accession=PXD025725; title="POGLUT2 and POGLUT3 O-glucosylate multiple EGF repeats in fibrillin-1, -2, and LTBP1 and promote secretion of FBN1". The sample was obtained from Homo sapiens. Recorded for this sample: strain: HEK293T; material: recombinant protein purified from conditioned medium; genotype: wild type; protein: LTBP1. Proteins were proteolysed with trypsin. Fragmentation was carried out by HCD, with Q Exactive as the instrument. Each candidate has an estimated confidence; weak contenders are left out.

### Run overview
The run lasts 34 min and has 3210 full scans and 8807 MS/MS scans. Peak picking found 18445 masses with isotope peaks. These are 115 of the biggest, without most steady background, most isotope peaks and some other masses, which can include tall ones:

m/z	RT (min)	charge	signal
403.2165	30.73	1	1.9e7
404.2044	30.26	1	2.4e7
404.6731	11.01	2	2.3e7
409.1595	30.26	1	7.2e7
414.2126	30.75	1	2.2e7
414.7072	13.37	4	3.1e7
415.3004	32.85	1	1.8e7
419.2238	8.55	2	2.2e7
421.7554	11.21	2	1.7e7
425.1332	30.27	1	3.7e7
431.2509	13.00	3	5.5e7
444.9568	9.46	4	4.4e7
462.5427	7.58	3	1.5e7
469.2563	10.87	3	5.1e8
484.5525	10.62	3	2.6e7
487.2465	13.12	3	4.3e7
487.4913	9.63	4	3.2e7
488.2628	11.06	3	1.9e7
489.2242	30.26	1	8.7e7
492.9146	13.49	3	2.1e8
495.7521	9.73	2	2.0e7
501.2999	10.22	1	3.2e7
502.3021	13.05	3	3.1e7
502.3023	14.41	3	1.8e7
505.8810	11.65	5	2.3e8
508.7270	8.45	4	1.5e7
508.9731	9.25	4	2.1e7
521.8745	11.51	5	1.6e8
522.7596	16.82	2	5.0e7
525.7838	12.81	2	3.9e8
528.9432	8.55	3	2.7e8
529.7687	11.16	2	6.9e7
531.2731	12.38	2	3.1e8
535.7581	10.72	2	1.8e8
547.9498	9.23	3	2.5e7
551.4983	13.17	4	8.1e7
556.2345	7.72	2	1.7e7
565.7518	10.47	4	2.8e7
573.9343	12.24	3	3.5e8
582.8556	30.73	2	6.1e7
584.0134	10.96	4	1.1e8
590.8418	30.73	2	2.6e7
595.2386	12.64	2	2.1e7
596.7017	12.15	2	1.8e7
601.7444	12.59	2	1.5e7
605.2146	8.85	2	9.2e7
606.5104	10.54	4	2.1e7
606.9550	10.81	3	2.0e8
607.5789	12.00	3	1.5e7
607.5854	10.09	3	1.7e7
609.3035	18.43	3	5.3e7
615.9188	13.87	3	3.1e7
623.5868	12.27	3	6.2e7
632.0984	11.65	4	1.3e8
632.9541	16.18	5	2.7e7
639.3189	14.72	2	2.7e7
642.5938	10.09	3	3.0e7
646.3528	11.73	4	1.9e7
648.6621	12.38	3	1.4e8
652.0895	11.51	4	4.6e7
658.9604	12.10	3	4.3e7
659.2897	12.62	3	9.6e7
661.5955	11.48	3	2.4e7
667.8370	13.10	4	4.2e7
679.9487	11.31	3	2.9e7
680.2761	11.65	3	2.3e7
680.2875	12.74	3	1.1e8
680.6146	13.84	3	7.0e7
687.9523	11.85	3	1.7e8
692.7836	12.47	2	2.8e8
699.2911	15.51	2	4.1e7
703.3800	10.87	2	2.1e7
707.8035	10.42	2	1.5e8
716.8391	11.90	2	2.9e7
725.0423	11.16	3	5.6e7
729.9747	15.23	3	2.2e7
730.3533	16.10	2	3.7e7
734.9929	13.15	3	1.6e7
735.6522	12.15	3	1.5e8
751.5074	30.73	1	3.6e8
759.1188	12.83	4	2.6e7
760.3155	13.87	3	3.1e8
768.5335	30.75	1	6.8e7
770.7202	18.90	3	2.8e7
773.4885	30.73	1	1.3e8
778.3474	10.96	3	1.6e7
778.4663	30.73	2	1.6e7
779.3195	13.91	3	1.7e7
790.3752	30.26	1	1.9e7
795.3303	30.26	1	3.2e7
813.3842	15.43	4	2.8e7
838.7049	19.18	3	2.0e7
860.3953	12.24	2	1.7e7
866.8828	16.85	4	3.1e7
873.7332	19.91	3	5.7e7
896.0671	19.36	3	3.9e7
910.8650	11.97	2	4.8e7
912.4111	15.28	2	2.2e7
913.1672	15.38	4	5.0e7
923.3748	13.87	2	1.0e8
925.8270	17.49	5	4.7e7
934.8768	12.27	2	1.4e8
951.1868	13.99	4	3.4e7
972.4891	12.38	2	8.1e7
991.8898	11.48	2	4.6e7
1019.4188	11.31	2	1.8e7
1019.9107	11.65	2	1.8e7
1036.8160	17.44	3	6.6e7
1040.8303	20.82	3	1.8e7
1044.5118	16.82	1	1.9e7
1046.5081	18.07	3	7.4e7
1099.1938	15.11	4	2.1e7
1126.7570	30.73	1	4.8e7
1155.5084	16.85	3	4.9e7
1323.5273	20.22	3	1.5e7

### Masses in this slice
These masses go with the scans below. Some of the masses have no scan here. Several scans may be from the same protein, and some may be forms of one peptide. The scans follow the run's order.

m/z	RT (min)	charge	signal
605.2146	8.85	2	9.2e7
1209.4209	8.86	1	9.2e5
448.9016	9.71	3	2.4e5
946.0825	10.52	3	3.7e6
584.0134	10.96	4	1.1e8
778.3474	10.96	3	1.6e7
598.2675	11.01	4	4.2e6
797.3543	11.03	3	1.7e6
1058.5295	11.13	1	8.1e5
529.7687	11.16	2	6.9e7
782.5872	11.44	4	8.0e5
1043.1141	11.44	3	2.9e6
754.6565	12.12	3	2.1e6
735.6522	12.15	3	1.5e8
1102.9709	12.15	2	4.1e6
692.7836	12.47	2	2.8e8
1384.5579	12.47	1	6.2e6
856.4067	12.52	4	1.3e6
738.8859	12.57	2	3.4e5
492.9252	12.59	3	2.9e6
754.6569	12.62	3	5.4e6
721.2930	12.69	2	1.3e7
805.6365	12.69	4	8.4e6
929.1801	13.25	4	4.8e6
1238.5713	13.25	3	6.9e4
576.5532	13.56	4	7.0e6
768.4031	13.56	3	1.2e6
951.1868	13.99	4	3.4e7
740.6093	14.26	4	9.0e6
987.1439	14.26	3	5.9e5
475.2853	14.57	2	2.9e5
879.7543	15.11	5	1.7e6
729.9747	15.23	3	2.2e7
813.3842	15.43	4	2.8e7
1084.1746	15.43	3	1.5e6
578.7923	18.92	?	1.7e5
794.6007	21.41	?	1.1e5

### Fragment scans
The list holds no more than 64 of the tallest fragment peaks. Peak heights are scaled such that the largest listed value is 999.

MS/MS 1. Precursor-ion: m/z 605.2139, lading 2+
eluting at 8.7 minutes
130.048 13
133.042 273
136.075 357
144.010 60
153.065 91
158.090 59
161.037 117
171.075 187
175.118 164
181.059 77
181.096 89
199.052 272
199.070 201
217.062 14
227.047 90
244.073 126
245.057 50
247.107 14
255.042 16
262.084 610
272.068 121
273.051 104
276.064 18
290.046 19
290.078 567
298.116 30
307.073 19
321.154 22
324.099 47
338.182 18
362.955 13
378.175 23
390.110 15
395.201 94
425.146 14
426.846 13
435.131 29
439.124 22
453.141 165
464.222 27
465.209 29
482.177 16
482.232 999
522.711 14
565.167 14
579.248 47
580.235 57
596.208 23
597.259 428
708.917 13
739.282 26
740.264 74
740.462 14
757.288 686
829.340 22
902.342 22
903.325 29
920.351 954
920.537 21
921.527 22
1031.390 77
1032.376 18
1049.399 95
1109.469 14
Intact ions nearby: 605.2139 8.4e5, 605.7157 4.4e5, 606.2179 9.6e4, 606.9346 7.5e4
Best hit: C[Carbamidomethyl]EYC[Carbamidomethyl]DSGYR - confident, 99%
Assignments:
482.232 → y4
920.351 → y7
757.288 → y6
262.084 → a2
290.078 → b2
597.259 → y5
136.075 → imm. Y
133.042 → a1
453.141 → b3
175.118 → y1
272.068 → b2-H2O
1049.399 → y8
395.201 → y3
1031.390 → y8-H2O
740.264 → y6-NH3
158.090 → y1-NH3
580.235 → y5-NH3
579.248 → y5-H2O
324.099 → int YC[Carbamidomethyl]
435.131 → b3-H2O
465.209 → y4-NH3
903.325 → y7-NH3
464.222 → y4-H2O
739.282 → y6-H2O
378.175 → y3-NH3
596.208 → prec-H2O(2+)
439.124 → int YC[Carbamidomethyl]D
321.154 → y2-NH3
902.342 → y7-H2O
276.064 → int C[Carbamidomethyl]D
338.182 → y2
425.146 → a3

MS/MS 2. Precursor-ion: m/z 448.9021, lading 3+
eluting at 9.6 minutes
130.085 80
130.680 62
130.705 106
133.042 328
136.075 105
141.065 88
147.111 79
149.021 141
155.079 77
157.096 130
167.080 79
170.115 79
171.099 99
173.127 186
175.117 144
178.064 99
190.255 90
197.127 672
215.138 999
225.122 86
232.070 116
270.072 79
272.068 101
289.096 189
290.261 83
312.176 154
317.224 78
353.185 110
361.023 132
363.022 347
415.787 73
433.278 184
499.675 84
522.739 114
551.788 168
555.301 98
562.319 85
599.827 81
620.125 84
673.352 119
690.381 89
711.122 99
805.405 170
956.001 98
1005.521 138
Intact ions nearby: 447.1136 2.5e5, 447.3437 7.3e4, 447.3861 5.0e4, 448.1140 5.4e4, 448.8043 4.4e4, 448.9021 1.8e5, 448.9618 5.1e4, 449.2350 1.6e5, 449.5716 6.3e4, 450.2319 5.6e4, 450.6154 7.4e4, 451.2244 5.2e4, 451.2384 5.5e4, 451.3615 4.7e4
Best hit: EIPSLDQEK[Carbamidomethyl]TK - leaning, 70%
Assignments:
215.138 → a2
433.278 → y3
805.405 → y6
551.788 → y9(2+)
1005.521 → y8
673.352 → y5-NH3
690.381 → y5
225.122 → b2-H2O
562.319 → y4
130.085 → y1-NH3
147.111 → y1

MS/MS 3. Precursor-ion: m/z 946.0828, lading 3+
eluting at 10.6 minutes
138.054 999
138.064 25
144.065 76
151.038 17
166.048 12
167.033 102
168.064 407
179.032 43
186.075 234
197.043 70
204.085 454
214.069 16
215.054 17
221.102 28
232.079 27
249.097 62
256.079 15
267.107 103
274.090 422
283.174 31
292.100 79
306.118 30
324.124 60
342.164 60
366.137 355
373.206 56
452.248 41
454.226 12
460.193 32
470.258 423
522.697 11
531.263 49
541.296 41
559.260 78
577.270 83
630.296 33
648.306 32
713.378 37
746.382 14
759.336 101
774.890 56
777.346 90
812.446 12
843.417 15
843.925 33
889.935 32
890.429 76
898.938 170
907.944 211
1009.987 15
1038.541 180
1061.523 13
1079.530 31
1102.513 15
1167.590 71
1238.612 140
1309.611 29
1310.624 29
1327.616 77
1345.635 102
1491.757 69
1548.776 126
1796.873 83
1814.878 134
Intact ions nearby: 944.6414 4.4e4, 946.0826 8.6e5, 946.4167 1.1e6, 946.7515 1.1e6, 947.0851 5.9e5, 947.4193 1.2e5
Best hit: EHGPGVAEPEVAT[Glycan:O-HexNAc2Hex2NeuAc1]APPEK - fairly confident, 90%
Assignments:
138.054 → oxonium HexNAc fragment
204.085 → oxonium HexNAc
470.258 → y4
274.090 → oxonium NeuAc-H2O
168.064 → oxonium HexNAc-2H2O
366.137 → oxonium HexHexNAc
186.075 → oxonium HexNAc-H2O
907.944 → Y0(2+)
1038.541 → y10
1238.612 → y12
1814.878 → Y0
1548.776 → y16
267.107 → b2
1345.635 → b14
759.336 → b8-H2O
777.346 → b8
577.270 → b6
292.100 → oxonium NeuAc
559.260 → b6-H2O
1327.616 → b14-H2O
144.065 → oxonium HexNAc fragment
1167.590 → y11
1491.757 → y15
249.097 → b2-H2O
324.124 → b3
774.890 → y16(2+)
373.206 → y3
452.248 → y4-H2O
541.296 → y5
713.378 → y7
630.296 → b7-H2O
460.193 → b5-H2O
648.306 → b7
306.118 → b3-H2O
1102.513 → b11
843.417 → y17(2+)
746.382 → y15(2+)
812.446 → y8
454.226 → int PGVAE

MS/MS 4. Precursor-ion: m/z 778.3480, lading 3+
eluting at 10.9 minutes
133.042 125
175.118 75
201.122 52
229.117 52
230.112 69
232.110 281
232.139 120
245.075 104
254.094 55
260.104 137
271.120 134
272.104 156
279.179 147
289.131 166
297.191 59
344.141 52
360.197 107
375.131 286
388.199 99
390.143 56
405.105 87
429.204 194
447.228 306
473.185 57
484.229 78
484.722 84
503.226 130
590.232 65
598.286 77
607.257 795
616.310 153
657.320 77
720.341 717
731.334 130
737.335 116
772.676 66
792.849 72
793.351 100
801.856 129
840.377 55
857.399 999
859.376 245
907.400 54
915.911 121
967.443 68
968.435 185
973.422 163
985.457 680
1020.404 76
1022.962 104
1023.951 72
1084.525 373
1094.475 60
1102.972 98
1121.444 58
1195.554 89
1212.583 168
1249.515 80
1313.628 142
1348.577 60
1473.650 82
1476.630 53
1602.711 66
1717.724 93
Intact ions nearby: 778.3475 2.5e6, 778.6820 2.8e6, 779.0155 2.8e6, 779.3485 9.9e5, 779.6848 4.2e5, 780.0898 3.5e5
Best hit: KC[Carbamidomethyl]VDIDEC[Carbamidomethyl]TQVQHLC[Carbamidomethyl]SQGR - confident, 99%
Assignments:
857.399 → y7
607.257 → y5
720.341 → y6
985.457 → y8
1084.525 → y9
447.228 → y4
375.131 → int C[Carbamidomethyl]VD
232.110 → int C[Carbamidomethyl]V-CO
859.376 → y14(2+)
429.204 → y7(2+)
968.435 → y8-NH3
1212.583 → y10
289.131 → b2
973.422 → y16(2+)
272.104 → b2-NH3
616.310 → b5
1313.628 → y11
260.104 → int C[Carbamidomethyl]V
271.120 → b2-H2O
731.334 → b6
503.226 → b4
801.856 → y13(2+)
133.042 → imm. C(cam)
915.911 → y15(2+)
232.139 → y2
737.335 → y12(2+)
360.197 → y3
245.075 → int DE
1022.962 → y17(2+)
793.351 → y13-H2O(2+) M+1
388.199 → b3
1102.972 → y18(2+)
1717.724 → y14
1195.554 → y10-NH3
405.105 → int DEC[Carbamidomethyl]
484.722 → y8-NH3(2+)
1473.650 → y12
1249.515 → b10
484.229 → y8-H2O(2+)
598.286 → y10-NH3(2+)
657.320 → y11(2+)
1020.404 → b8
175.118 → y1
792.849 → y13-H2O(2+)
230.112 → int TQ
967.443 → y8-H2O
772.676 → prec-NH3(3+)
1602.711 → y13
590.232 → y5-NH3
1348.577 → b11
1121.444 → b9
473.185 → int DIDE
390.143 → int C[Carbamidomethyl]TQ
840.377 → y7-NH3
907.400 → y15-NH3(2+)
1476.630 → b12
201.122 → int DI-CO
344.141 → int DID
229.117 → int DI

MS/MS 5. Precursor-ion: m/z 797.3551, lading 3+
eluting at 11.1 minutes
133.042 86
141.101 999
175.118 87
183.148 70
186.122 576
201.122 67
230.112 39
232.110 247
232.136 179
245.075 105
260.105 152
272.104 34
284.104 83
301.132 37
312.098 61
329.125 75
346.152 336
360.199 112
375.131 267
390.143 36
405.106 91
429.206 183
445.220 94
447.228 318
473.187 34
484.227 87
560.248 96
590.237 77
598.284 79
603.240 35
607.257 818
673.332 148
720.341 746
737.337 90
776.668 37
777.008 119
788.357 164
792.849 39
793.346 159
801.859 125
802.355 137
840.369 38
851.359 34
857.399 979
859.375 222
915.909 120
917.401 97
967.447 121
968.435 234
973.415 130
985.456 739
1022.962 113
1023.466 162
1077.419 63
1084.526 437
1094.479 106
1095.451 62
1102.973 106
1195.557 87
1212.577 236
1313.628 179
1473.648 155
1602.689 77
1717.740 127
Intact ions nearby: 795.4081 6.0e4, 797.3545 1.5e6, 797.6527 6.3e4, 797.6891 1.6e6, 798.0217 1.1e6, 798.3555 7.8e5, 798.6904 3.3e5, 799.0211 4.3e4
Compared with scan 4, the neutral mass is about 57.02 Da heavier. Shared peaks include that scan's y13, y13(2+), y14, y14(2+), y15(2+), y16(2+), y17(2+) and y18(2+). Moved by the same mass: scan 4's b2 to 346.152, b3 to 445.220, b4 to 560.248, b5 to 673.332, b6 to 788.357.
Best hit: [Carbamidomethyl]-KC[Carbamidomethyl]VDIDEC[Carbamidomethyl]TQVQHLC[Carbamidomethyl]SQGR - fairly confident, 85%; K[Carbamidomethyl]C[Carbamidomethyl]VDIDEC[Carbamidomethyl]TQVQHLC[Carbamidomethyl]SQGR - doubtful, 5%
Positional isomers that this scan does not fully resolve.
Assignments, assuming the first:
857.399 → y7
607.257 → y5
720.341 → y6
985.456 → y8
186.122 → b1
1084.526 → y9
346.152 → b2
447.228 → y4
375.131 → int C[Carbamidomethyl]VD
232.110 → int C[Carbamidomethyl]V-CO
1212.577 → y10
968.435 → y8-NH3
859.375 → y14(2+)
429.206 → y7(2+)
232.136 → y2
1313.628 → y11
788.357 → b6
1023.466 → y17(2+) M+1
793.346 → y13-NH3(2+)
1473.648 → y12
260.105 → int C[Carbamidomethyl]V
673.332 → b5
802.355 → y13(2+) M+1
973.415 → y16(2+)
1717.740 → y14
801.859 → y13(2+)
967.447 → y8-H2O
915.909 → y15(2+)
1022.962 → y17(2+)
360.199 → y3
1102.973 → y18(2+)
1094.479 → y18-NH3(2+)
245.075 → int DE
917.401 → b7
560.248 → b4
445.220 → b3
405.106 → int DEC[Carbamidomethyl]
737.337 → y12(2+)
484.227 → y8-H2O(2+)
1195.557 → y10-NH3
175.118 → y1
133.042 → imm. C(cam)
598.284 → y10-NH3(2+)
590.237 → y5-NH3
1602.689 → y13
329.125 → b2-NH3
1077.419 → b8
792.849 → y13-H2O(2+)
230.112 → int TQ
840.369 → y7-NH3
390.143 → int C[Carbamidomethyl]TQ
473.187 → int DIDE

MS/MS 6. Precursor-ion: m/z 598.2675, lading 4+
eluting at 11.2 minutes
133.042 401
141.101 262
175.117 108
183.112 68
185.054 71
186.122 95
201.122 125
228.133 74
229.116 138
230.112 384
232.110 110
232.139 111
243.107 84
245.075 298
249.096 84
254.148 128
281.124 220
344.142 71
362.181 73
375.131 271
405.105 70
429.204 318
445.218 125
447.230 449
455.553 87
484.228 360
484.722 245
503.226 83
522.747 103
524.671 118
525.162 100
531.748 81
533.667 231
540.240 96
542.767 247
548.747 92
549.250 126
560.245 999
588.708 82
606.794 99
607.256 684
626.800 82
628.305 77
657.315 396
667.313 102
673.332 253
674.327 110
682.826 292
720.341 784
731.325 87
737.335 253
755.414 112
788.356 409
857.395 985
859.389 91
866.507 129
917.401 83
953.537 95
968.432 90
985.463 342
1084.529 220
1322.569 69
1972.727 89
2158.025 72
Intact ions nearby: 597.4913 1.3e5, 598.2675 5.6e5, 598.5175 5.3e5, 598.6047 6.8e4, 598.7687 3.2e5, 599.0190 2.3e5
The same neutral mass as scan 5, in a different charge state and at about the same time. A modification may sit on another residue here, which would move the fragments between the two sites. The peaks in common include that scan's y4, y5, y6, y7, y7(2+), y8, y9 and y12(2+).
Best hit: K[Carbamidomethyl]C[Carbamidomethyl]VDIDEC[Carbamidomethyl]TQVQHLC[Carbamidomethyl]SQGR - tentative, 55%; [Carbamidomethyl]-KC[Carbamidomethyl]VDIDEC[Carbamidomethyl]TQVQHLC[Carbamidomethyl]SQGR - doubtful, 35%
Positional isomers that this scan does not fully resolve.
Assignments, assuming the first:
560.245 → b4
857.395 → y7
720.341 → y6
607.256 → y5
447.230 → y4
788.356 → b6
133.042 → imm. C(cam)
657.315 → y11(2+)
230.112 → int TQ
484.228 → y8-H2O(2+)
985.463 → y8
429.204 → y7(2+)
245.075 → int DE
375.131 → int C[Carbamidomethyl]VD
737.335 → y12(2+)
673.332 → b5
542.767 → y9(2+)
484.722 → y8-NH3(2+)
1084.529 → y9
229.116 → int DI
445.218 → b3
201.122 → int DI-CO
232.139 → y2
175.117 → y1
606.794 → y10(2+)
968.432 → y8-NH3
917.401 → b7
228.133 → int QV
362.181 → y9(3+)
344.142 → int DID
405.105 → int DEC[Carbamidomethyl]

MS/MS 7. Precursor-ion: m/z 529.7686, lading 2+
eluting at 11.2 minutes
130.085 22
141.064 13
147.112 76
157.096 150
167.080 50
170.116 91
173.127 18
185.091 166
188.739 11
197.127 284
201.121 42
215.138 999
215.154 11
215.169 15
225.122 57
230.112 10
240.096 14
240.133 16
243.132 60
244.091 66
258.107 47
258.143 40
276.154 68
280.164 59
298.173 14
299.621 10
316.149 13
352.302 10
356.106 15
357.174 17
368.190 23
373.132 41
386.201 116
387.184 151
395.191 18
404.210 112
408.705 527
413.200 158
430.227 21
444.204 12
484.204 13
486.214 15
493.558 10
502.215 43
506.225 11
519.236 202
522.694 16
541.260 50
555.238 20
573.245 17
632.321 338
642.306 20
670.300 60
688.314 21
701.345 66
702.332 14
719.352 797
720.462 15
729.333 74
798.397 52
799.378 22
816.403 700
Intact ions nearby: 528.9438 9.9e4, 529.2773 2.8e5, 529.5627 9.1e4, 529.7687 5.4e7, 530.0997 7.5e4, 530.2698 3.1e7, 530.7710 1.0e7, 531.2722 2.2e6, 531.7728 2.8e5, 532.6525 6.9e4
Best hit: EIPSLDQEK - confident, 99%
Assignments:
215.138 → a2
719.352 → y6
816.403 → y7
408.705 → y7(2+)
632.321 → y5
519.236 → y4
185.091 → int PS
413.200 → int PSLD
387.184 → y3-NH3
157.096 → int PS-CO
386.201 → y3-H2O
404.210 → y3
147.112 → y1
276.154 → y2
701.345 → y6-H2O
244.091 → int DQ
670.300 → int PSLDQE
243.132 → b2
280.164 → int IPS-H2O
225.122 → b2-H2O
798.397 → y7-H2O
541.260 → int PSLDQ
167.080 → int PS-H2O
258.107 → int QE
502.215 → y4-NH3
201.121 → int SL
373.132 → int DQE
258.143 → y2-H2O
130.085 → y1-NH3
799.378 → y7-NH3
173.127 → int SL-CO
357.174 → int LDQ
486.214 → int LDQE
240.096 → int QE-H2O
298.173 → int IPS
316.149 → int SLD
444.204 → int SLDQ
230.112 → int QE-CO

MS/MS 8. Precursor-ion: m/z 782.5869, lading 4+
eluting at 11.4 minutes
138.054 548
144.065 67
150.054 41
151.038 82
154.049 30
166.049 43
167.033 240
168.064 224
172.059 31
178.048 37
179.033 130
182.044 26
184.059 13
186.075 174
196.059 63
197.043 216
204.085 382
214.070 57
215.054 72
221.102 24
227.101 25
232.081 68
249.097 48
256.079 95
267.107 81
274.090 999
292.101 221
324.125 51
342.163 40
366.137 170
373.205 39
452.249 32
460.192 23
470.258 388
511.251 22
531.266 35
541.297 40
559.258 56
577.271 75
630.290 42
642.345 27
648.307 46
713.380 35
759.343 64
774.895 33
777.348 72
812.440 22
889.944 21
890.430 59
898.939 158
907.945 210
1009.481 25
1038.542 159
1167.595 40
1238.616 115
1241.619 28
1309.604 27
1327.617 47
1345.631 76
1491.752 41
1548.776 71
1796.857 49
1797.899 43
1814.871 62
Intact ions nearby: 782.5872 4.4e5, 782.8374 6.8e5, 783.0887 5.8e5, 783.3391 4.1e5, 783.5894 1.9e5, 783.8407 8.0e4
Best hit: EHGPGVAEPEVAT[Glycan:O-HexNAc2Hex2NeuAc2]APPEK - fairly confident, 90%
Assignments:
274.090 → oxonium NeuAc-H2O
138.054 → oxonium HexNAc fragment
470.258 → y4
204.085 → oxonium HexNAc
168.064 → oxonium HexNAc-2H2O
292.101 → oxonium NeuAc
907.945 → Y0(2+)
186.075 → oxonium HexNAc-H2O
366.137 → oxonium HexHexNAc
1038.542 → y10
1238.616 → y12
267.107 → b2
1345.631 → b14
577.271 → b6
777.348 → b8
1548.776 → y16
144.065 → oxonium HexNAc fragment
759.343 → b8-H2O
1814.871 → Y0
559.258 → b6-H2O
324.125 → b3
249.097 → b2-H2O
1327.617 → b14-H2O
648.307 → b7
630.290 → b7-H2O
1491.752 → y15
541.297 → y5
1167.595 → y11
373.205 → y3
713.380 → y7
774.895 → y16(2+)
452.249 → y4-H2O
642.345 → y6
1009.481 → Y1(2+)
227.101 → int EP
460.192 → b5-H2O
812.440 → y8

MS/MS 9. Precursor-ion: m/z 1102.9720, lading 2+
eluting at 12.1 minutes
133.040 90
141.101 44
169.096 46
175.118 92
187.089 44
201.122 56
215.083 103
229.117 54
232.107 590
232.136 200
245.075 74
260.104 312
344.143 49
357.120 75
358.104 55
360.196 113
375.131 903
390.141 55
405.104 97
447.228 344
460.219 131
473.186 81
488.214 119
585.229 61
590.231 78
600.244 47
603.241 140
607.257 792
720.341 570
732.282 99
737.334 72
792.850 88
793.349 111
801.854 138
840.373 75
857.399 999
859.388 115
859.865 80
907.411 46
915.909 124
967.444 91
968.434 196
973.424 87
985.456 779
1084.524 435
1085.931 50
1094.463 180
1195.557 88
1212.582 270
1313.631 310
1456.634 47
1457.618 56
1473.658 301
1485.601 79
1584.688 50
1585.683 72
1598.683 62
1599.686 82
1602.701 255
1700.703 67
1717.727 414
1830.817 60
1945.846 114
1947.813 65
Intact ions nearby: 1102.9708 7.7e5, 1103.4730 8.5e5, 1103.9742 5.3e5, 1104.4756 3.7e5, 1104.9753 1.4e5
Compared with scan 4, this peptide measures about 128.09 Da lighter. Shared peaks include that scan's y11, y12, y12(2+), y13, y13(2+), y14, y15(2+) and y16(2+). Shifted by that mass: that scan's b3 to 260.104 (b2 here), b4 to 375.131 (b3 here), b5 to 488.214 (b4 here), b6 to 603.241 (b5 here).
Best hit: C[Carbamidomethyl]VDIDEC[Carbamidomethyl]TQVQHLC[Carbamidomethyl]SQGR - confident, 99%
Assignments:
857.399 → y7
375.131 → b3
607.257 → y5
985.456 → y8
232.107 → a2
720.341 → y6
1084.524 → y9
1717.727 → y14
447.228 → y4
260.104 → b2
1313.631 → y11
1473.658 → y12
1212.582 → y10
1602.701 → y13
232.136 → y2
968.434 → y8-NH3
1094.463 → prec-NH3(2+)
603.241 → b5
801.854 → y13(2+)
460.219 → a4
915.909 → y15(2+)
488.214 → b4
1945.846 → y16
360.196 → y3
793.349 → y13-H2O(2+) M+1
732.282 → b6
405.104 → int DEC[Carbamidomethyl]
175.118 → y1
967.444 → y8-H2O
133.040 → a1
792.850 → y13-H2O(2+)
1195.557 → y10-NH3
973.424 → y16(2+)
1599.686 → b13 M+1
473.186 → int DIDE
1485.601 → b12
590.231 → y5-NH3
357.120 → b3-H2O
840.373 → y7-NH3
245.075 → int DE
737.334 → y12(2+)
1585.683 → y13-NH3
1700.703 → y14-NH3
1598.683 → b13
585.229 → b5-H2O
1830.817 → y15
201.122 → int DI-CO
390.141 → int C[Carbamidomethyl]TQ
229.117 → int DI
1584.688 → y13-H2O
344.143 → int DID
1456.634 → y12-NH3

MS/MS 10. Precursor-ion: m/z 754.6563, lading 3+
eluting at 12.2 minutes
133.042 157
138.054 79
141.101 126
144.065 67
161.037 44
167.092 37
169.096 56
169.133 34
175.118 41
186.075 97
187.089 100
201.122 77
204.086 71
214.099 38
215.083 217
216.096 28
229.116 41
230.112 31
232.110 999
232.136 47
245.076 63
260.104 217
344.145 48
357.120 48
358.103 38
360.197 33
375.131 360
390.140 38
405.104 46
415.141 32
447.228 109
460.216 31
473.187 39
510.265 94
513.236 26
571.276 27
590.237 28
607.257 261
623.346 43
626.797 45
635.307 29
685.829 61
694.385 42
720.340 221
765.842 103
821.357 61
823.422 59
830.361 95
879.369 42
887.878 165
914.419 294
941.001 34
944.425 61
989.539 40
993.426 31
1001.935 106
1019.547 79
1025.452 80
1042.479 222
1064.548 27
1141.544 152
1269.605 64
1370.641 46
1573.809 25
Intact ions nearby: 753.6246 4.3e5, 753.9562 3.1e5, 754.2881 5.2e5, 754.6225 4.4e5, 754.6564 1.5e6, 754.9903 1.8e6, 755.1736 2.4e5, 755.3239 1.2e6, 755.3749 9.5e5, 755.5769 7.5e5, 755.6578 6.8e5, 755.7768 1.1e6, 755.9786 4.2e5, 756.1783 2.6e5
Against scan 9, this peptide measures about 57.02 Da heavier. The peaks in common include that scan's b2, b3, y1, y2, y3, y4, y5 and y6. Shifted by that mass: that scan's y7 to 914.419, y8 to 1042.479, y9 to 1141.544, y10 to 1269.605, y11 to 1370.641.
Best hit: C[Carbamidomethyl]VDIDEC[Carbamidomethyl]TQVQH[Carbamidomethyl]LC[Carbamidomethyl]SQGR - fairly confident, 90%
Assignments:
232.110 → a2
375.131 → b3
914.419 → y7
607.257 → y5
1042.479 → y8
720.340 → y6
260.104 → b2
887.878 → y14(2+)
133.042 → a1
1141.544 → y9
447.228 → y4
1001.935 → y16(2+)
765.842 → y12(2+)
830.361 → y13(2+)
1025.452 → y8-NH3
201.122 → int DI-CO
1269.605 → y10
245.076 → int DE
821.357 → y13-H2O(2+)
685.829 → y11(2+)
944.425 → y15(2+)
357.120 → b3-H2O
344.145 → int DID
232.136 → y2
405.104 → int DEC[Carbamidomethyl]
1370.641 → y11
626.797 → y10-NH3(2+)
879.369 → y14-NH3(2+)
175.118 → y1
229.116 → int DI
473.187 → int DIDE
390.140 → int C[Carbamidomethyl]TQ
360.197 → y3
230.112 → int TQ
993.426 → y16-NH3(2+)
635.307 → y10(2+)
216.096 → int SQ
590.237 → y5-NH3
571.276 → y9(2+)

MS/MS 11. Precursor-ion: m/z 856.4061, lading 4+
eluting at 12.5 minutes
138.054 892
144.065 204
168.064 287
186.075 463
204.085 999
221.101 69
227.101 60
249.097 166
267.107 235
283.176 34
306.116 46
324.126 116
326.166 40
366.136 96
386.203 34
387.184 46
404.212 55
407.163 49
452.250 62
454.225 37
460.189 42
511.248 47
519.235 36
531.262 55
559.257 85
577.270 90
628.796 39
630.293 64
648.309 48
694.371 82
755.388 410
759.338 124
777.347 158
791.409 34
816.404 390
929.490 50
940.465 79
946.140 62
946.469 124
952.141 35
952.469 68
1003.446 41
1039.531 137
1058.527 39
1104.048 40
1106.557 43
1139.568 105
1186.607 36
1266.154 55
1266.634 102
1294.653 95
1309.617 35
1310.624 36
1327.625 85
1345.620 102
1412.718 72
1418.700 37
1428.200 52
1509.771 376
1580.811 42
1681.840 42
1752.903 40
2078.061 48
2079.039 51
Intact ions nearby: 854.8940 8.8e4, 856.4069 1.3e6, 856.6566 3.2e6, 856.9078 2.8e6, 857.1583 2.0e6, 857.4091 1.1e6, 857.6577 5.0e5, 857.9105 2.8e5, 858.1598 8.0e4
Best hit: EHGPGVAEPEVATAPPEKEIPSLDQEK with O-linked sugar of composition HexNAc2Hex1 (+568.212 Da); the site is not settled - fairly confident, 90%
Assignments:
204.085 → oxonium HexNAc
138.054 → oxonium HexNAc fragment
186.075 → oxonium HexNAc-H2O
755.388 → y13(2+)
816.404 → y7
1509.771 → y13
168.064 → oxonium HexNAc-2H2O
267.107 → b2
144.065 → oxonium HexNAc fragment
249.097 → b2-H2O
777.347 → b8
1039.531 → y19(2+)
759.338 → b8-H2O
324.126 → b3
1139.568 → y21(2+)
1345.620 → b14
366.136 → oxonium HexHexNAc
1294.653 → y25(2+)
577.270 → b6
559.257 → b6-H2O
1327.625 → b14-H2O
694.371 → int PPEKEI
1412.718 → y12
952.469 → Y0(3+) M+1
630.293 → b7-H2O
452.250 → int PPEK
227.101 → int EP
404.212 → y3
1266.154 → y24(2+)
929.490 → y8
648.309 → b7
2078.061 → y19
306.116 → b3-H2O
387.184 → y3-NH3
1580.811 → y14
1681.840 → y15
460.189 → b5-H2O
1003.446 → b10
326.166 → int PEV
1752.903 → y16
1104.048 → y20(2+)
628.796 → b13-H2O(2+)
1058.527 → y9
454.225 → int PGVAE
519.235 → y4
952.141 → Y0(3+)
386.203 → y3-H2O

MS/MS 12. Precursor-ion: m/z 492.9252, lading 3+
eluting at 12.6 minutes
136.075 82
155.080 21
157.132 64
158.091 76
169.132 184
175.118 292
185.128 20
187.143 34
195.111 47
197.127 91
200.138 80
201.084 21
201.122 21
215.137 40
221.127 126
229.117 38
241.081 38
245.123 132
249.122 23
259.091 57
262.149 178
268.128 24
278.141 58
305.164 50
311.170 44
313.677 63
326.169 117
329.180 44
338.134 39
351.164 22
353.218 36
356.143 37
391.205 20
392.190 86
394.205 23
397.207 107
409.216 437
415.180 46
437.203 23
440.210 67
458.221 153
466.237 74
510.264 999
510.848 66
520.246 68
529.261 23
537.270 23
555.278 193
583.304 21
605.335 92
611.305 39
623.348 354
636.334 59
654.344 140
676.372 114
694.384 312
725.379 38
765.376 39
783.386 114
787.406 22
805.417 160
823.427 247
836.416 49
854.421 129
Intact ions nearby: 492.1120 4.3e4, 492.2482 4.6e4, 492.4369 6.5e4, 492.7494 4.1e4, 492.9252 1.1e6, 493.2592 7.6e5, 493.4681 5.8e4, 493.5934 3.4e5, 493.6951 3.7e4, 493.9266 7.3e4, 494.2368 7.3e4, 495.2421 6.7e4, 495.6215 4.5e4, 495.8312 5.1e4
Best hit: AKEEPVEALTFSR - confident, 99%
Assignments:
510.264 → y4
409.216 → y3
623.348 → y5
694.384 → y6
175.118 → y1
823.427 → y7
555.278 → b5
169.132 → int PV-CO
262.149 → y2
805.417 → y7-H2O
458.221 → b4
654.344 → b6
245.123 → y2-NH3
854.421 → b8
221.127 → int TF-CO
326.169 → int EPV
783.386 → b7
676.372 → y6-H2O
397.207 → int PVEA
605.335 → y5-H2O
197.127 → int PV
392.190 → y3-NH3
200.138 → b2
158.091 → y1-NH3
440.210 → b4-H2O
157.132 → int AL-CO
636.334 → b6-H2O
278.141 → b5(2+)
259.091 → int EE
836.416 → b8-H2O
311.170 → b3-H2O
329.180 → b3
215.137 → int LT
765.376 → b7-H2O
338.134 → int EEP-H2O
229.117 → int VE
241.081 → int EE-H2O
356.143 → int EEP
187.143 → int LT-CO
249.122 → int TF
201.122 → int VE-CO
201.084 → int EA
391.205 → y3-H2O
185.128 → int AL

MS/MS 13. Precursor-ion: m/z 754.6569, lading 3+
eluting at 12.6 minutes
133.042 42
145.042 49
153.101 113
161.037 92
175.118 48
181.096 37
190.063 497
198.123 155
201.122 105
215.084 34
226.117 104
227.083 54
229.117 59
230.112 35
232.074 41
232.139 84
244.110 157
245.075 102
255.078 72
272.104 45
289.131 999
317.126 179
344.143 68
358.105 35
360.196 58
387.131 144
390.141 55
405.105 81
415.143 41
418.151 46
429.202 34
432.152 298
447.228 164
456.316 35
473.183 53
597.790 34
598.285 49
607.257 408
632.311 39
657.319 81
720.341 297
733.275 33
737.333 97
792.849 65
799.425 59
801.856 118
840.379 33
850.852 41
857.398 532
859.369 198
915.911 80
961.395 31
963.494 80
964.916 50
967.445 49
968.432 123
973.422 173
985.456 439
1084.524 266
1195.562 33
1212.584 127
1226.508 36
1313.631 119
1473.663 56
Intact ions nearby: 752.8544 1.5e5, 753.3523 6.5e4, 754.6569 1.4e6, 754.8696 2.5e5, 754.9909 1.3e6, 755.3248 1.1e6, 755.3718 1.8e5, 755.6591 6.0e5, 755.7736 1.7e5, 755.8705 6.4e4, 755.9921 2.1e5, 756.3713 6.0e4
Same precursor as scan 10 and at about the same time. A modification may sit on another residue here, which would move the fragments between the two sites. Shared peaks include scan 10's y1, y2, y3, y4, y5 and y6.
Best hit: [Carbamidomethyl]-C[Carbamidomethyl]VDIDEC[Carbamidomethyl]TQVQHLC[Carbamidomethyl]SQGR - tentative, 60%
Assignments:
289.131 → a2
857.398 → y7
190.063 → a1
985.456 → y8
607.257 → y5
432.152 → b3
720.341 → y6
1084.524 → y9
859.369 → y14(2+)
317.126 → b2
973.422 → y16(2+)
447.228 → y4
1212.584 → y10
968.432 → y8-NH3
1313.631 → y11
801.856 → y13(2+)
201.122 → int DI-CO
245.075 → int DE
737.333 → y12(2+)
232.139 → y2
657.319 → y11(2+)
405.105 → int DEC[Carbamidomethyl]
915.911 → y15(2+)
344.143 → int DID
792.849 → y13-H2O(2+)
229.117 → int DI
360.196 → y3
1473.663 → y12
390.141 → int C[Carbamidomethyl]TQ
473.183 → int DIDE
964.916 → y16-NH3(2+)
967.445 → y8-H2O
598.285 → y10-NH3(2+)
175.118 → y1
133.042 → imm. C(cam)
850.852 → y14-NH3(2+)
230.112 → int TQ
597.790 → y10-H2O(2+)
429.202 → y7(2+)
840.379 → y7-NH3
1195.562 → y10-NH3

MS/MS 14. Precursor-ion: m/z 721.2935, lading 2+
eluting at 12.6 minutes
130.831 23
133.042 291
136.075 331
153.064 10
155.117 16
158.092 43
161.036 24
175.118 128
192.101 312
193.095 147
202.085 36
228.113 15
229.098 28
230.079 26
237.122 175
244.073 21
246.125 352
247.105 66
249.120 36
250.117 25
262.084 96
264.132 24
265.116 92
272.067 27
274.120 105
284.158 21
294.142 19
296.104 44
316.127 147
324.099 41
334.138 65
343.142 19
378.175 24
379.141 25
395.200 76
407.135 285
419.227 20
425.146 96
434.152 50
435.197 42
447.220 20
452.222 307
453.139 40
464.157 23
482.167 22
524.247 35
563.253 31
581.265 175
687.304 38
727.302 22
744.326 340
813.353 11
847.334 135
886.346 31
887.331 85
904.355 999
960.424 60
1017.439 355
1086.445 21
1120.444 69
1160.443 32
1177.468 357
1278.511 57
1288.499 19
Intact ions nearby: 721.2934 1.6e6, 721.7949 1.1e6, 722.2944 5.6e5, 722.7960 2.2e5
Best hit: unassigned

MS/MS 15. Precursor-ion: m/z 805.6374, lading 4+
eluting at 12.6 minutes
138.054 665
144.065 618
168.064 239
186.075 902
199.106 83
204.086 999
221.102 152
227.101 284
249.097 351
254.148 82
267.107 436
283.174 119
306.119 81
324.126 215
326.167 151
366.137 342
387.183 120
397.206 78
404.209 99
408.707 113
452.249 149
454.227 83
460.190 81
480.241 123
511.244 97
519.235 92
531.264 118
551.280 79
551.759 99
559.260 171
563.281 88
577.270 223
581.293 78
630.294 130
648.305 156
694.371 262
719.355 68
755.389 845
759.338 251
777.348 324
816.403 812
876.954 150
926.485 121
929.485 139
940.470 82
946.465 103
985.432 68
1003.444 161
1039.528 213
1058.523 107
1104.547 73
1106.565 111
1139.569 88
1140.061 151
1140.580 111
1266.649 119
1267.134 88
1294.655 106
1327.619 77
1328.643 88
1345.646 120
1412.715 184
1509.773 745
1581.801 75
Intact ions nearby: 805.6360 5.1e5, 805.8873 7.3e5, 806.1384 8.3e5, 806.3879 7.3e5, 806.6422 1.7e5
Best hit: no peptide assigned

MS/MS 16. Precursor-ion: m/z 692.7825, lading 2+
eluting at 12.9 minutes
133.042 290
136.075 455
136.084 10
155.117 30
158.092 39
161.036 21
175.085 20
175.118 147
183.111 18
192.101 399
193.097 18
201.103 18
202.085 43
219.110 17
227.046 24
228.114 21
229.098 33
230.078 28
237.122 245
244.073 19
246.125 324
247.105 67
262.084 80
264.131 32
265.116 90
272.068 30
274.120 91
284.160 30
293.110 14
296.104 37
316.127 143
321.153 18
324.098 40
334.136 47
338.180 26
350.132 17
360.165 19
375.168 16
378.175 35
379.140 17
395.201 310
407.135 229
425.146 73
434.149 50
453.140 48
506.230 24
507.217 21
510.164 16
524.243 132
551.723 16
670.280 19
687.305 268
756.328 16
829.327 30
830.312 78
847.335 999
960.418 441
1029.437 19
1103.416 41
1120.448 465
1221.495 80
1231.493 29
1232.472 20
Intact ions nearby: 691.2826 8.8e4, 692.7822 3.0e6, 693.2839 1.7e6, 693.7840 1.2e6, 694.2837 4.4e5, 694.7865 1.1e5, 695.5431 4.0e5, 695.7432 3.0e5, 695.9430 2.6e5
Best hit: YTC[Carbamidomethyl]IC[Carbamidomethyl]YEGYR - confident, 99%
Assignments:
847.335 → y6
1120.448 → y8
136.075 → imm. Y
960.418 → y7
246.125 → int C[Carbamidomethyl]I-CO
395.201 → y3
133.042 → imm. C(cam)
687.305 → y5
237.122 → a2
407.135 → b3-H2O
175.118 → y1
524.243 → y4
274.120 → int C[Carbamidomethyl]I
265.116 → b2
1221.495 → y9
262.084 → int TC[Carbamidomethyl]
830.312 → y6-NH3
425.146 → b3
247.105 → b2-H2O
434.149 → int C[Carbamidomethyl]IC[Carbamidomethyl]
453.140 → int C[Carbamidomethyl]YE
1103.416 → y8-NH3
324.098 → int C[Carbamidomethyl]Y
158.092 → y1-NH3
296.104 → int C[Carbamidomethyl]Y-CO
378.175 → y3-NH3
829.327 → y6-H2O
338.180 → y2
506.230 → y4-H2O
507.217 → y4-NH3
244.073 → int TC[Carbamidomethyl]-H2O
670.280 → y5-NH3
321.153 → y2-NH3
350.132 → int YEG
375.168 → int TC[Carbamidomethyl]I
510.164 → int C[Carbamidomethyl]YEG
551.723 → y8-H2O(2+)
293.110 → int YE

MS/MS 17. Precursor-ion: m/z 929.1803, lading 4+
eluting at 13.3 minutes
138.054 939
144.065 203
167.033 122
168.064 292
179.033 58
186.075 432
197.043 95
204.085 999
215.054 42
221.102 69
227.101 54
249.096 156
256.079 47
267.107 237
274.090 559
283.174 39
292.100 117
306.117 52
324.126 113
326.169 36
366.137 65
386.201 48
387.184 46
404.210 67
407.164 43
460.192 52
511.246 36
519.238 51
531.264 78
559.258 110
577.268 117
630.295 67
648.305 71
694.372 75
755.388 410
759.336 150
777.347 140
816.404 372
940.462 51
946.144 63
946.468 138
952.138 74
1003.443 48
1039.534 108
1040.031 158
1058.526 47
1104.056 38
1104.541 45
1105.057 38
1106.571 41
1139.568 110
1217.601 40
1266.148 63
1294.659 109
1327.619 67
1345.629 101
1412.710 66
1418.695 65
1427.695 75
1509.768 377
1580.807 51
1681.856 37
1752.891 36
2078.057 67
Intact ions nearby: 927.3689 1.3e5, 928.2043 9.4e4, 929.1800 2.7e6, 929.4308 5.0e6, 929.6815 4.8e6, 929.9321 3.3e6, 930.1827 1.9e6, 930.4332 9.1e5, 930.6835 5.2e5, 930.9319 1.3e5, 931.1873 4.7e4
Best hit: EHGPGVAEPEVATAPPEKEIPSLDQEK with O-linked sugar of composition HexNAc2Hex1NeuAc1 (+859.307 Da) (unlocalised) - fairly confident, 90%
Assignments:
204.085 → oxonium HexNAc
138.054 → oxonium HexNAc fragment
274.090 → oxonium NeuAc-H2O
186.075 → oxonium HexNAc-H2O
755.388 → y13(2+)
1509.768 → y13
816.404 → y7
168.064 → oxonium HexNAc-2H2O
267.107 → b2
144.065 → oxonium HexNAc fragment
1040.031 → y19(2+) M+1
249.096 → b2-H2O
759.336 → b8-H2O
777.347 → b8
292.100 → oxonium NeuAc
577.268 → b6
324.126 → b3
1139.568 → y21(2+)
559.258 → b6-H2O
1294.659 → y25(2+)
1039.534 → y19(2+)
1345.629 → b14
1427.695 → Y0(2+)
694.372 → int PPEKEI
952.138 → Y0(3+)
648.305 → b7
2078.057 → y19
1327.619 → b14-H2O
630.295 → b7-H2O
404.210 → y3
1412.710 → y12
366.137 → oxonium HexHexNAc
1266.148 → y24(2+)
227.101 → int EP
460.192 → b5-H2O
306.117 → b3-H2O
1580.807 → y14
519.238 → y4
1003.443 → b10
386.201 → y3-H2O
1058.526 → y9
387.184 → y3-NH3
1217.601 → y23(2+)
1104.056 → y20(2+)
1681.856 → y15
1752.891 → y16
326.169 → int PEV

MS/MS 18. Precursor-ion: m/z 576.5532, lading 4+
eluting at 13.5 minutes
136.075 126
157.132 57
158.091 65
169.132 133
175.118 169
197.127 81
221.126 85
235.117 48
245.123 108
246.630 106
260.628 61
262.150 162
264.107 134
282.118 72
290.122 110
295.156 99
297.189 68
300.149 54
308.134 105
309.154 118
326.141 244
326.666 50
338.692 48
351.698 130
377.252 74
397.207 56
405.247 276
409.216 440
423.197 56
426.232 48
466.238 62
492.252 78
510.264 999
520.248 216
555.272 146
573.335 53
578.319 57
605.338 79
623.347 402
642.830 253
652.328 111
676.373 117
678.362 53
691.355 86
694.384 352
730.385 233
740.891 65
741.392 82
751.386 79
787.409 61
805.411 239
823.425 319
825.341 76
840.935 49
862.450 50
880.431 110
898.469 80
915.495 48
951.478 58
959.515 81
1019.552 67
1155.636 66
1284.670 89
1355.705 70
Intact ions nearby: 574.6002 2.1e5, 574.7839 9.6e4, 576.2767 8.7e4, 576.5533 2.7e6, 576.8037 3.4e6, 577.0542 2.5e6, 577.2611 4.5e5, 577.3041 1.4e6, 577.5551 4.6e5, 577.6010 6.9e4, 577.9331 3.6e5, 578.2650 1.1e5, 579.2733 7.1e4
Compared with scan 12, this peptide measures about 826.43 Da heavier. Shared peaks include that scan's y1, y2, y3, y4, y5, y6 and y7. Moved by the same mass, divided by the ion's charge: that scan's b5(2+) to 691.355 (b13(2+) here).
Best hit: STHPPPLPAKEEPVEALTFSR - confident, 99%
Assignments:
510.264 → y4
409.216 → y3
623.347 → y5
694.384 → y6
823.425 → y7
405.247 → int PPPL
642.830 → b12(2+)
326.141 → b3
805.411 → b15(2+)
730.385 → b7
520.248 → b5
175.118 → y1
262.150 → y2
555.272 → int PAKEE
169.132 → int PV-CO
309.154 → b6(2+)
676.373 → y6-H2O
652.328 → int PAKEEP
245.123 → y2-NH3
246.630 → y4-H2O(2+)
308.134 → b3-H2O
691.355 → b13(2+)
741.392 → b14(2+) M+1
197.127 → int PV
898.469 → b9
605.338 → y5-H2O
492.252 → y4-H2O
297.189 → int PAK
1019.552 → y9
740.891 → b14(2+)
158.091 → y1-NH3
787.409 → y14(2+)
260.628 → b5(2+)
397.207 → int PVEA
423.197 → b4
300.149 → b6-H2O(2+)
573.335 → int PPPLPA
840.935 → b16(2+)
235.117 → int HP
426.232 → int PAKE
338.692 → y6-H2O(2+)

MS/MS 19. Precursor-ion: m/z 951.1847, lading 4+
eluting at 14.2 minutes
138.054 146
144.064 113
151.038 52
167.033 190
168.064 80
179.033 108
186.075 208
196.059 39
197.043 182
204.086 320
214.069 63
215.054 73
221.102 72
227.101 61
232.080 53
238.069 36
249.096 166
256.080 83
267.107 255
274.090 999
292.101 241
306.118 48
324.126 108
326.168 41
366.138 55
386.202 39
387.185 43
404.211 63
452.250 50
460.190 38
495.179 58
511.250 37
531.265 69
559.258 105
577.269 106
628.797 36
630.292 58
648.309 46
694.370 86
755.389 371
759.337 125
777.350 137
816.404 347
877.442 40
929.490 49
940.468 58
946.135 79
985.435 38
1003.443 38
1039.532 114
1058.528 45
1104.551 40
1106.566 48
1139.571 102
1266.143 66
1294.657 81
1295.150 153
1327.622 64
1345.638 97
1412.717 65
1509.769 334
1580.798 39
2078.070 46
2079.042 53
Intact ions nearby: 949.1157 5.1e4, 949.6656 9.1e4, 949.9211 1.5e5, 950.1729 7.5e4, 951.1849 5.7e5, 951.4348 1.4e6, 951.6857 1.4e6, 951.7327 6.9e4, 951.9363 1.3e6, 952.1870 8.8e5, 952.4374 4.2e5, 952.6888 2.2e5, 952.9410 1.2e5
Best hit: unassigned

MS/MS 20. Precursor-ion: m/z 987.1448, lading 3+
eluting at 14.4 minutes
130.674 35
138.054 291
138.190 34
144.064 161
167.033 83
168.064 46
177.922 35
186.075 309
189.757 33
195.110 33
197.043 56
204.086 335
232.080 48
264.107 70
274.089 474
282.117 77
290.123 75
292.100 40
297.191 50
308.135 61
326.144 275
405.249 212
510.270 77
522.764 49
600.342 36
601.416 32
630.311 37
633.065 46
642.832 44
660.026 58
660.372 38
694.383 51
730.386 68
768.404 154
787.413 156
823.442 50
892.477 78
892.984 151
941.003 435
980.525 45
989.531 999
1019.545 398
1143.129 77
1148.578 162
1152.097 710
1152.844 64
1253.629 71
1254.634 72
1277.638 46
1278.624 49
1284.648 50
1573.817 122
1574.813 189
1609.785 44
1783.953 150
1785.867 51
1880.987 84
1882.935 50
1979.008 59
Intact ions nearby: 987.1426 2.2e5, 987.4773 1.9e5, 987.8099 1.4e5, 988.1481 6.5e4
Best hit: STHPPPLPAKEEPVEALTFSR and O-linked sugar of composition HexNAc1Hex1NeuAc1 (+656.228 Da), position not fixed by the fragments - fairly confident, 90%
Assignments:
989.531 → y18(2+)
1152.097 → Y0(2+)
274.089 → oxonium NeuAc-H2O
941.003 → y17(2+)
1019.545 → y9
204.086 → oxonium HexNAc
186.075 → oxonium HexNAc-H2O
138.054 → oxonium HexNAc fragment
326.144 → b3
405.249 → int PPPL
1574.813 → y14 M+1
1148.578 → y10
144.064 → oxonium HexNAc fragment
787.413 → y14(2+)
768.404 → Y0(3+)
892.984 → y16(2+) M+1
1783.953 → y16
1573.817 → y14
1880.987 → y17
892.477 → y16(2+)
510.270 → y4
1253.629 → Y1(2+)
730.386 → b7
308.135 → b3-H2O
660.026 → y18(3+)
694.383 → y6
297.191 → int PAK
1284.648 → b12
168.064 → oxonium HexNAc-2H2O
1277.638 → y11
980.525 → y18-H2O(2+)
642.832 → b12(2+)
292.100 → oxonium NeuAc
630.311 → y11-H2O(2+)
195.110 → int PP

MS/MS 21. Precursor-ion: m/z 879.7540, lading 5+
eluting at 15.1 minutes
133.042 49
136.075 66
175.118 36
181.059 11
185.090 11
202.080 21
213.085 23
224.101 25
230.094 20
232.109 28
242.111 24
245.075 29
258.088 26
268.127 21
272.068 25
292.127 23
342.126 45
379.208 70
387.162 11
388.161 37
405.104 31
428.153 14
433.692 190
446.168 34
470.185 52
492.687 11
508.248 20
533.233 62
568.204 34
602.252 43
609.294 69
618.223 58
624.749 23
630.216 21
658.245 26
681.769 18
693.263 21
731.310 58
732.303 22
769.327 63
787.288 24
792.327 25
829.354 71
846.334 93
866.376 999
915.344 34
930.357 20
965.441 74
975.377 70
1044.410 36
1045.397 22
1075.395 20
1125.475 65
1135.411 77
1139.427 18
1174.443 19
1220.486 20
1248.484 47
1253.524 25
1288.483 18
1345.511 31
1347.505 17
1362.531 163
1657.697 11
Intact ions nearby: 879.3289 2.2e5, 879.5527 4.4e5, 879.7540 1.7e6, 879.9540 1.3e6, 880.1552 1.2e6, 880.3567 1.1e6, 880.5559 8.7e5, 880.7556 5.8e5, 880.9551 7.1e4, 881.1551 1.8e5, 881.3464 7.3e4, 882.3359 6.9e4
Best hit: GRC[Carbamidomethyl]EDIDEC[Carbamidomethyl]LNPSTC[Carbamidomethyl]PDEQC[Carbamidomethyl]VNSPGSYQC[Carbamidomethyl]VPC[Carbamidomethyl]TEGFR at M+1 - fairly confident, 85%
Assignments:
866.376 → y7
433.692 → y7(2+)
1362.531 → b11
846.334 → b7
1135.411 → b9
965.441 → y8
829.354 → y14(2+)
379.208 → y3
975.377 → b8
609.294 → y5
136.075 → imm. Y
1125.475 → y9
769.327 → y6
533.233 → int PGSYQ
731.310 → b6
618.223 → b5
470.185 → int PDEQ
133.042 → imm. C(cam)
1248.484 → b10
342.126 → int PDE
388.161 → int C[Carbamidomethyl]LN
175.118 → y1
568.204 → b9(2+)
446.168 → int PSTC[Carbamidomethyl]
405.104 → int C[Carbamidomethyl]ED
1345.511 → b11-NH3
245.075 → int ED
258.088 → int C[Carbamidomethyl]P
658.245 → int PSTC[Carbamidomethyl]PD
224.101 → int SPG-H2O
1253.524 → y10
242.111 → int SPG
624.749 → b10(2+)
213.085 → int PD
292.127 → int YQ
202.080 → int NS
630.216 → int PDEQC[Carbamidomethyl]
693.263 → int PGSYQC[Carbamidomethyl]
508.248 → y4
230.094 → int C[Carbamidomethyl]P-CO
681.769 → b11(2+)
185.090 → int PS
1657.697 → y14

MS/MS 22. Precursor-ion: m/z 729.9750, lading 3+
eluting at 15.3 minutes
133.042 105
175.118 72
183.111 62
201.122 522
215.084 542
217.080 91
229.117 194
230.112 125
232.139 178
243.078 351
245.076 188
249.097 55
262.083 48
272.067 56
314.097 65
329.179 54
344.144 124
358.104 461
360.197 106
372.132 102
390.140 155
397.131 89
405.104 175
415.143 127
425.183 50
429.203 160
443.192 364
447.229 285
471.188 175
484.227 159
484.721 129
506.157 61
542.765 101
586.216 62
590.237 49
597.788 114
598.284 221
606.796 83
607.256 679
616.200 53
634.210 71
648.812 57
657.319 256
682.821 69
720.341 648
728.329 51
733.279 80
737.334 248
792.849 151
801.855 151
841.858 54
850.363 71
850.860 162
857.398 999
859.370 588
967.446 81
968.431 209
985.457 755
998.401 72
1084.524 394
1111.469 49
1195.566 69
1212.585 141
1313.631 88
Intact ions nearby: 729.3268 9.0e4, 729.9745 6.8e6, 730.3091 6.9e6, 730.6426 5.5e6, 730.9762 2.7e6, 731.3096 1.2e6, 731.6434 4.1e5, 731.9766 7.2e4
Against scan 9, this peptide measures about 17.03 Da lighter. Recurring here: scan 9's y6, y7, y8, y9, y10, y11, y12(2+) and y13(2+). Moved by the same mass: that scan's b2 to 243.078, b3 to 358.104, b4 to 471.188, b5 to 586.216.
Best hit: C[Pyro-carbamidomethyl]VDIDEC[Carbamidomethyl]TQVQHLC[Carbamidomethyl]SQGR - leaning, 75%
Assignments:
857.398 → y7
985.457 → y8
607.256 → y5
720.341 → y6
859.370 → y14(2+)
215.084 → a2
201.122 → int DI-CO
358.104 → b3
1084.524 → y9
443.192 → a4
243.078 → b2
447.229 → y4
657.319 → y11(2+)
737.334 → y12(2+)
598.284 → y10-NH3(2+)
968.431 → y8-NH3
229.117 → int DI
245.076 → int DE
232.139 → y2
471.188 → b4
405.104 → int DEC[Carbamidomethyl]
850.860 → y14-NH3(2+)
429.203 → y7(2+)
484.227 → y8-H2O(2+)
390.140 → int C[Carbamidomethyl]TQ
801.855 → y13(2+)
792.849 → y13-H2O(2+)
1212.585 → y10
484.721 → y8-NH3(2+)
230.112 → int TQ
344.144 → int DID
597.788 → y10-H2O(2+)
360.197 → y3
133.042 → imm. C(cam)
372.132 → int C[Carbamidomethyl]TQ-H2O
542.765 → y9(2+)
217.080 → int DE-CO
1313.631 → y11
606.796 → y10(2+)
967.446 → y8-H2O
175.118 → y1
998.401 → b17-H2O(2+)
850.363 → y14-H2O(2+)
1195.566 → y10-NH3
586.216 → b5
648.812 → y11-NH3(2+)
329.179 → int TQV
728.329 → y12-H2O(2+)
590.237 → y5-NH3
262.083 → int C[Carbamidomethyl]T

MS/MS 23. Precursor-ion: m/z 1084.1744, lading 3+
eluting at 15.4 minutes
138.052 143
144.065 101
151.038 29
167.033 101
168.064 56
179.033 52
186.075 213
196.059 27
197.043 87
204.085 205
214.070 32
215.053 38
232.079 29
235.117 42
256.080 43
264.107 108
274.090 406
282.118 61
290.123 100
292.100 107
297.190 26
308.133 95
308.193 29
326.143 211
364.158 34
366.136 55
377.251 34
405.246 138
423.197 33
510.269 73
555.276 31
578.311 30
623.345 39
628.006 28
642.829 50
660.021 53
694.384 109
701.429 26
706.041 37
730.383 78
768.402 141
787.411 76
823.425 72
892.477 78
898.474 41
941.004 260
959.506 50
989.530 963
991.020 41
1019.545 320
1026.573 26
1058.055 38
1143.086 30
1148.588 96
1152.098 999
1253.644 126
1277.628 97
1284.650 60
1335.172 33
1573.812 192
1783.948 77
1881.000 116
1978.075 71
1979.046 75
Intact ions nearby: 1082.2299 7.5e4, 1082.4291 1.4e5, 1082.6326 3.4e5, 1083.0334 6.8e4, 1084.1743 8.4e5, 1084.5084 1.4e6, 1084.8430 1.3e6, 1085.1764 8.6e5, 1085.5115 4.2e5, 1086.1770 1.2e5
Best hit: STHPPPLPAKEEPVEALTFSR + O-linked sugar of composition HexNAc1Hex1NeuAc2 (+947.323 Da) (site open) - fairly confident, 90%
Assignments:
1152.098 → Y0(2+)
989.530 → y18(2+)
274.090 → oxonium NeuAc-H2O
1019.545 → y9
941.004 → y17(2+)
186.075 → oxonium HexNAc-H2O
326.143 → b3
204.085 → oxonium HexNAc
1573.812 → y14
768.402 → Y0(3+)
405.246 → int PPPL
1253.644 → Y1(2+)
1881.000 → y17
694.384 → y6
292.100 → oxonium NeuAc
144.065 → oxonium HexNAc fragment
1277.628 → y11
1148.588 → y10
308.133 → b3-H2O
730.383 → b7
892.477 → y16(2+)
1783.948 → y16
787.411 → y14(2+)
510.269 → y4
823.425 → y7
1284.650 → b12
168.064 → oxonium HexNAc-2H2O
366.136 → oxonium HexHexNAc
660.021 → y18(3+)
642.829 → b12(2+)
235.117 → int HP
898.474 → b9
623.345 → y5
1058.055 → y19(2+)
423.197 → b4
555.276 → int PAKEE
578.311 → b11(2+)
308.193 → int PPL
1026.573 → b10
297.190 → int PAK

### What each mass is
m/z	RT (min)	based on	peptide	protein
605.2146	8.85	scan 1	C[Carbamidomethyl]EYC[Carbamidomethyl]DSGYR	LTBP1
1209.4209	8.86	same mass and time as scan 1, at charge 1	C[Carbamidomethyl]EYC[Carbamidomethyl]DSGYR	LTBP1
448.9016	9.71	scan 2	EIPSLDQEK[Carbamidomethyl]TK (uncertain)	LTBP1, if the peptide is right
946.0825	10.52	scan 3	EHGPGVAEPEVAT[Glycan:O-HexNAc2Hex2NeuAc1]APPEK	LTBP1
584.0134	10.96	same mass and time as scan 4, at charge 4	KC[Carbamidomethyl]VDIDEC[Carbamidomethyl]TQVQHLC[Carbamidomethyl]SQGR	LTBP1
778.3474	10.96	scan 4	KC[Carbamidomethyl]VDIDEC[Carbamidomethyl]TQVQHLC[Carbamidomethyl]SQGR	LTBP1
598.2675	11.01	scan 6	K[Carbamidomethyl]C[Carbamidomethyl]VDIDEC[Carbamidomethyl]TQVQHLC[Carbamidomethyl]SQGR (site uncertain)	LTBP1
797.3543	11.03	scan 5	[Carbamidomethyl]-KC[Carbamidomethyl]VDIDEC[Carbamidomethyl]TQVQHLC[Carbamidomethyl]SQGR (site uncertain)	LTBP1
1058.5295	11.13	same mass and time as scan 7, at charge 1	EIPSLDQEK	LTBP1
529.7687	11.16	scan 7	EIPSLDQEK	LTBP1
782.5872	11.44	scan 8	EHGPGVAEPEVAT[Glycan:O-HexNAc2Hex2NeuAc2]APPEK	LTBP1
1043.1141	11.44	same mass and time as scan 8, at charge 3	EHGPGVAEPEVAT[Glycan:O-HexNAc2Hex2NeuAc2]APPEK	LTBP1
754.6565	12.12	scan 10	C[Carbamidomethyl]VDIDEC[Carbamidomethyl]TQVQH[Carbamidomethyl]LC[Carbamidomethyl]SQGR	LTBP1
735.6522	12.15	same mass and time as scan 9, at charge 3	C[Carbamidomethyl]VDIDEC[Carbamidomethyl]TQVQHLC[Carbamidomethyl]SQGR	LTBP1
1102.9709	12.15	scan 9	C[Carbamidomethyl]VDIDEC[Carbamidomethyl]TQVQHLC[Carbamidomethyl]SQGR	LTBP1
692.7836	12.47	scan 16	YTC[Carbamidomethyl]IC[Carbamidomethyl]YEGYR	LTBP1
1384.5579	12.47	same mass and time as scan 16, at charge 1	YTC[Carbamidomethyl]IC[Carbamidomethyl]YEGYR	LTBP1
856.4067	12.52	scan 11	EHGPGVAEPEVATAPPEKEIPSLDQEK plus O-linked sugar of composition HexNAc2Hex1 (+568.212 Da), site not determined	LTBP1
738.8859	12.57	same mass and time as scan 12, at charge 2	AKEEPVEALTFSR	LTBP1
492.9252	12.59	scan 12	AKEEPVEALTFSR	LTBP1
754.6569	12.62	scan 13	[Carbamidomethyl]-C[Carbamidomethyl]VDIDEC[Carbamidomethyl]TQVQHLC[Carbamidomethyl]SQGR (uncertain)	LTBP1, if the peptide is right
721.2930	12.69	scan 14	unknown	-
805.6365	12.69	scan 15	unknown	-
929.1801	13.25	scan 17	EHGPGVAEPEVATAPPEKEIPSLDQEK and O-linked sugar of composition HexNAc2Hex1NeuAc1 (+859.307 Da), position not fixed by the fragments	LTBP1
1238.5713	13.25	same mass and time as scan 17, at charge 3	EHGPGVAEPEVATAPPEKEIPSLDQEK plus O-linked sugar of composition HexNAc2Hex1NeuAc1 (+859.307 Da), site not determined	LTBP1
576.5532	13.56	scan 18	STHPPPLPAKEEPVEALTFSR	LTBP1
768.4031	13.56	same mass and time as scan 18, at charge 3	STHPPPLPAKEEPVEALTFSR	LTBP1
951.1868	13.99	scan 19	unknown	-
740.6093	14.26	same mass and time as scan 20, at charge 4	STHPPPLPAKEEPVEALTFSR and O-linked sugar of composition HexNAc1Hex1NeuAc1 (+656.228 Da), position not fixed by the fragments	LTBP1
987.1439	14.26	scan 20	STHPPPLPAKEEPVEALTFSR + O-linked sugar of composition HexNAc1Hex1NeuAc1 (+656.228 Da) (site open)	LTBP1
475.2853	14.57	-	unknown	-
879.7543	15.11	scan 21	GRC[Carbamidomethyl]EDIDEC[Carbamidomethyl]LNPSTC[Carbamidomethyl]PDEQC[Carbamidomethyl]VNSPGSYQC[Carbamidomethyl]VPC[Carbamidomethyl]TEGFR at M+1	LTBP1
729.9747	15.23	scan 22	C[Pyro-carbamidomethyl]VDIDEC[Carbamidomethyl]TQVQHLC[Carbamidomethyl]SQGR (uncertain)	LTBP1, if the peptide is right
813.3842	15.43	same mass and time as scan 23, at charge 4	STHPPPLPAKEEPVEALTFSR and O-linked sugar of composition HexNAc1Hex1NeuAc2 (+947.323 Da), position not fixed by the fragments	LTBP1
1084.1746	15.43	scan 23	STHPPPLPAKEEPVEALTFSR with O-linked sugar of composition HexNAc1Hex1NeuAc2 (+947.323 Da); the site is not settled	LTBP1
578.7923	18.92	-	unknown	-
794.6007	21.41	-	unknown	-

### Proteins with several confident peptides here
- Scans 1, 3, 4, 5, 6, 7, 8, 9, 10, 11, 12, 16, 17, 18, 20, 21 and 23: 10 peptides of Latent-transforming growth factor beta-binding protein 1 (LTBP1, Q14766). These scans cover residues 768-815, 896-905, 912-930, 981-989 and 994-1030 of its 1721 residues. Scans 2, 13 and 22 may belong here too.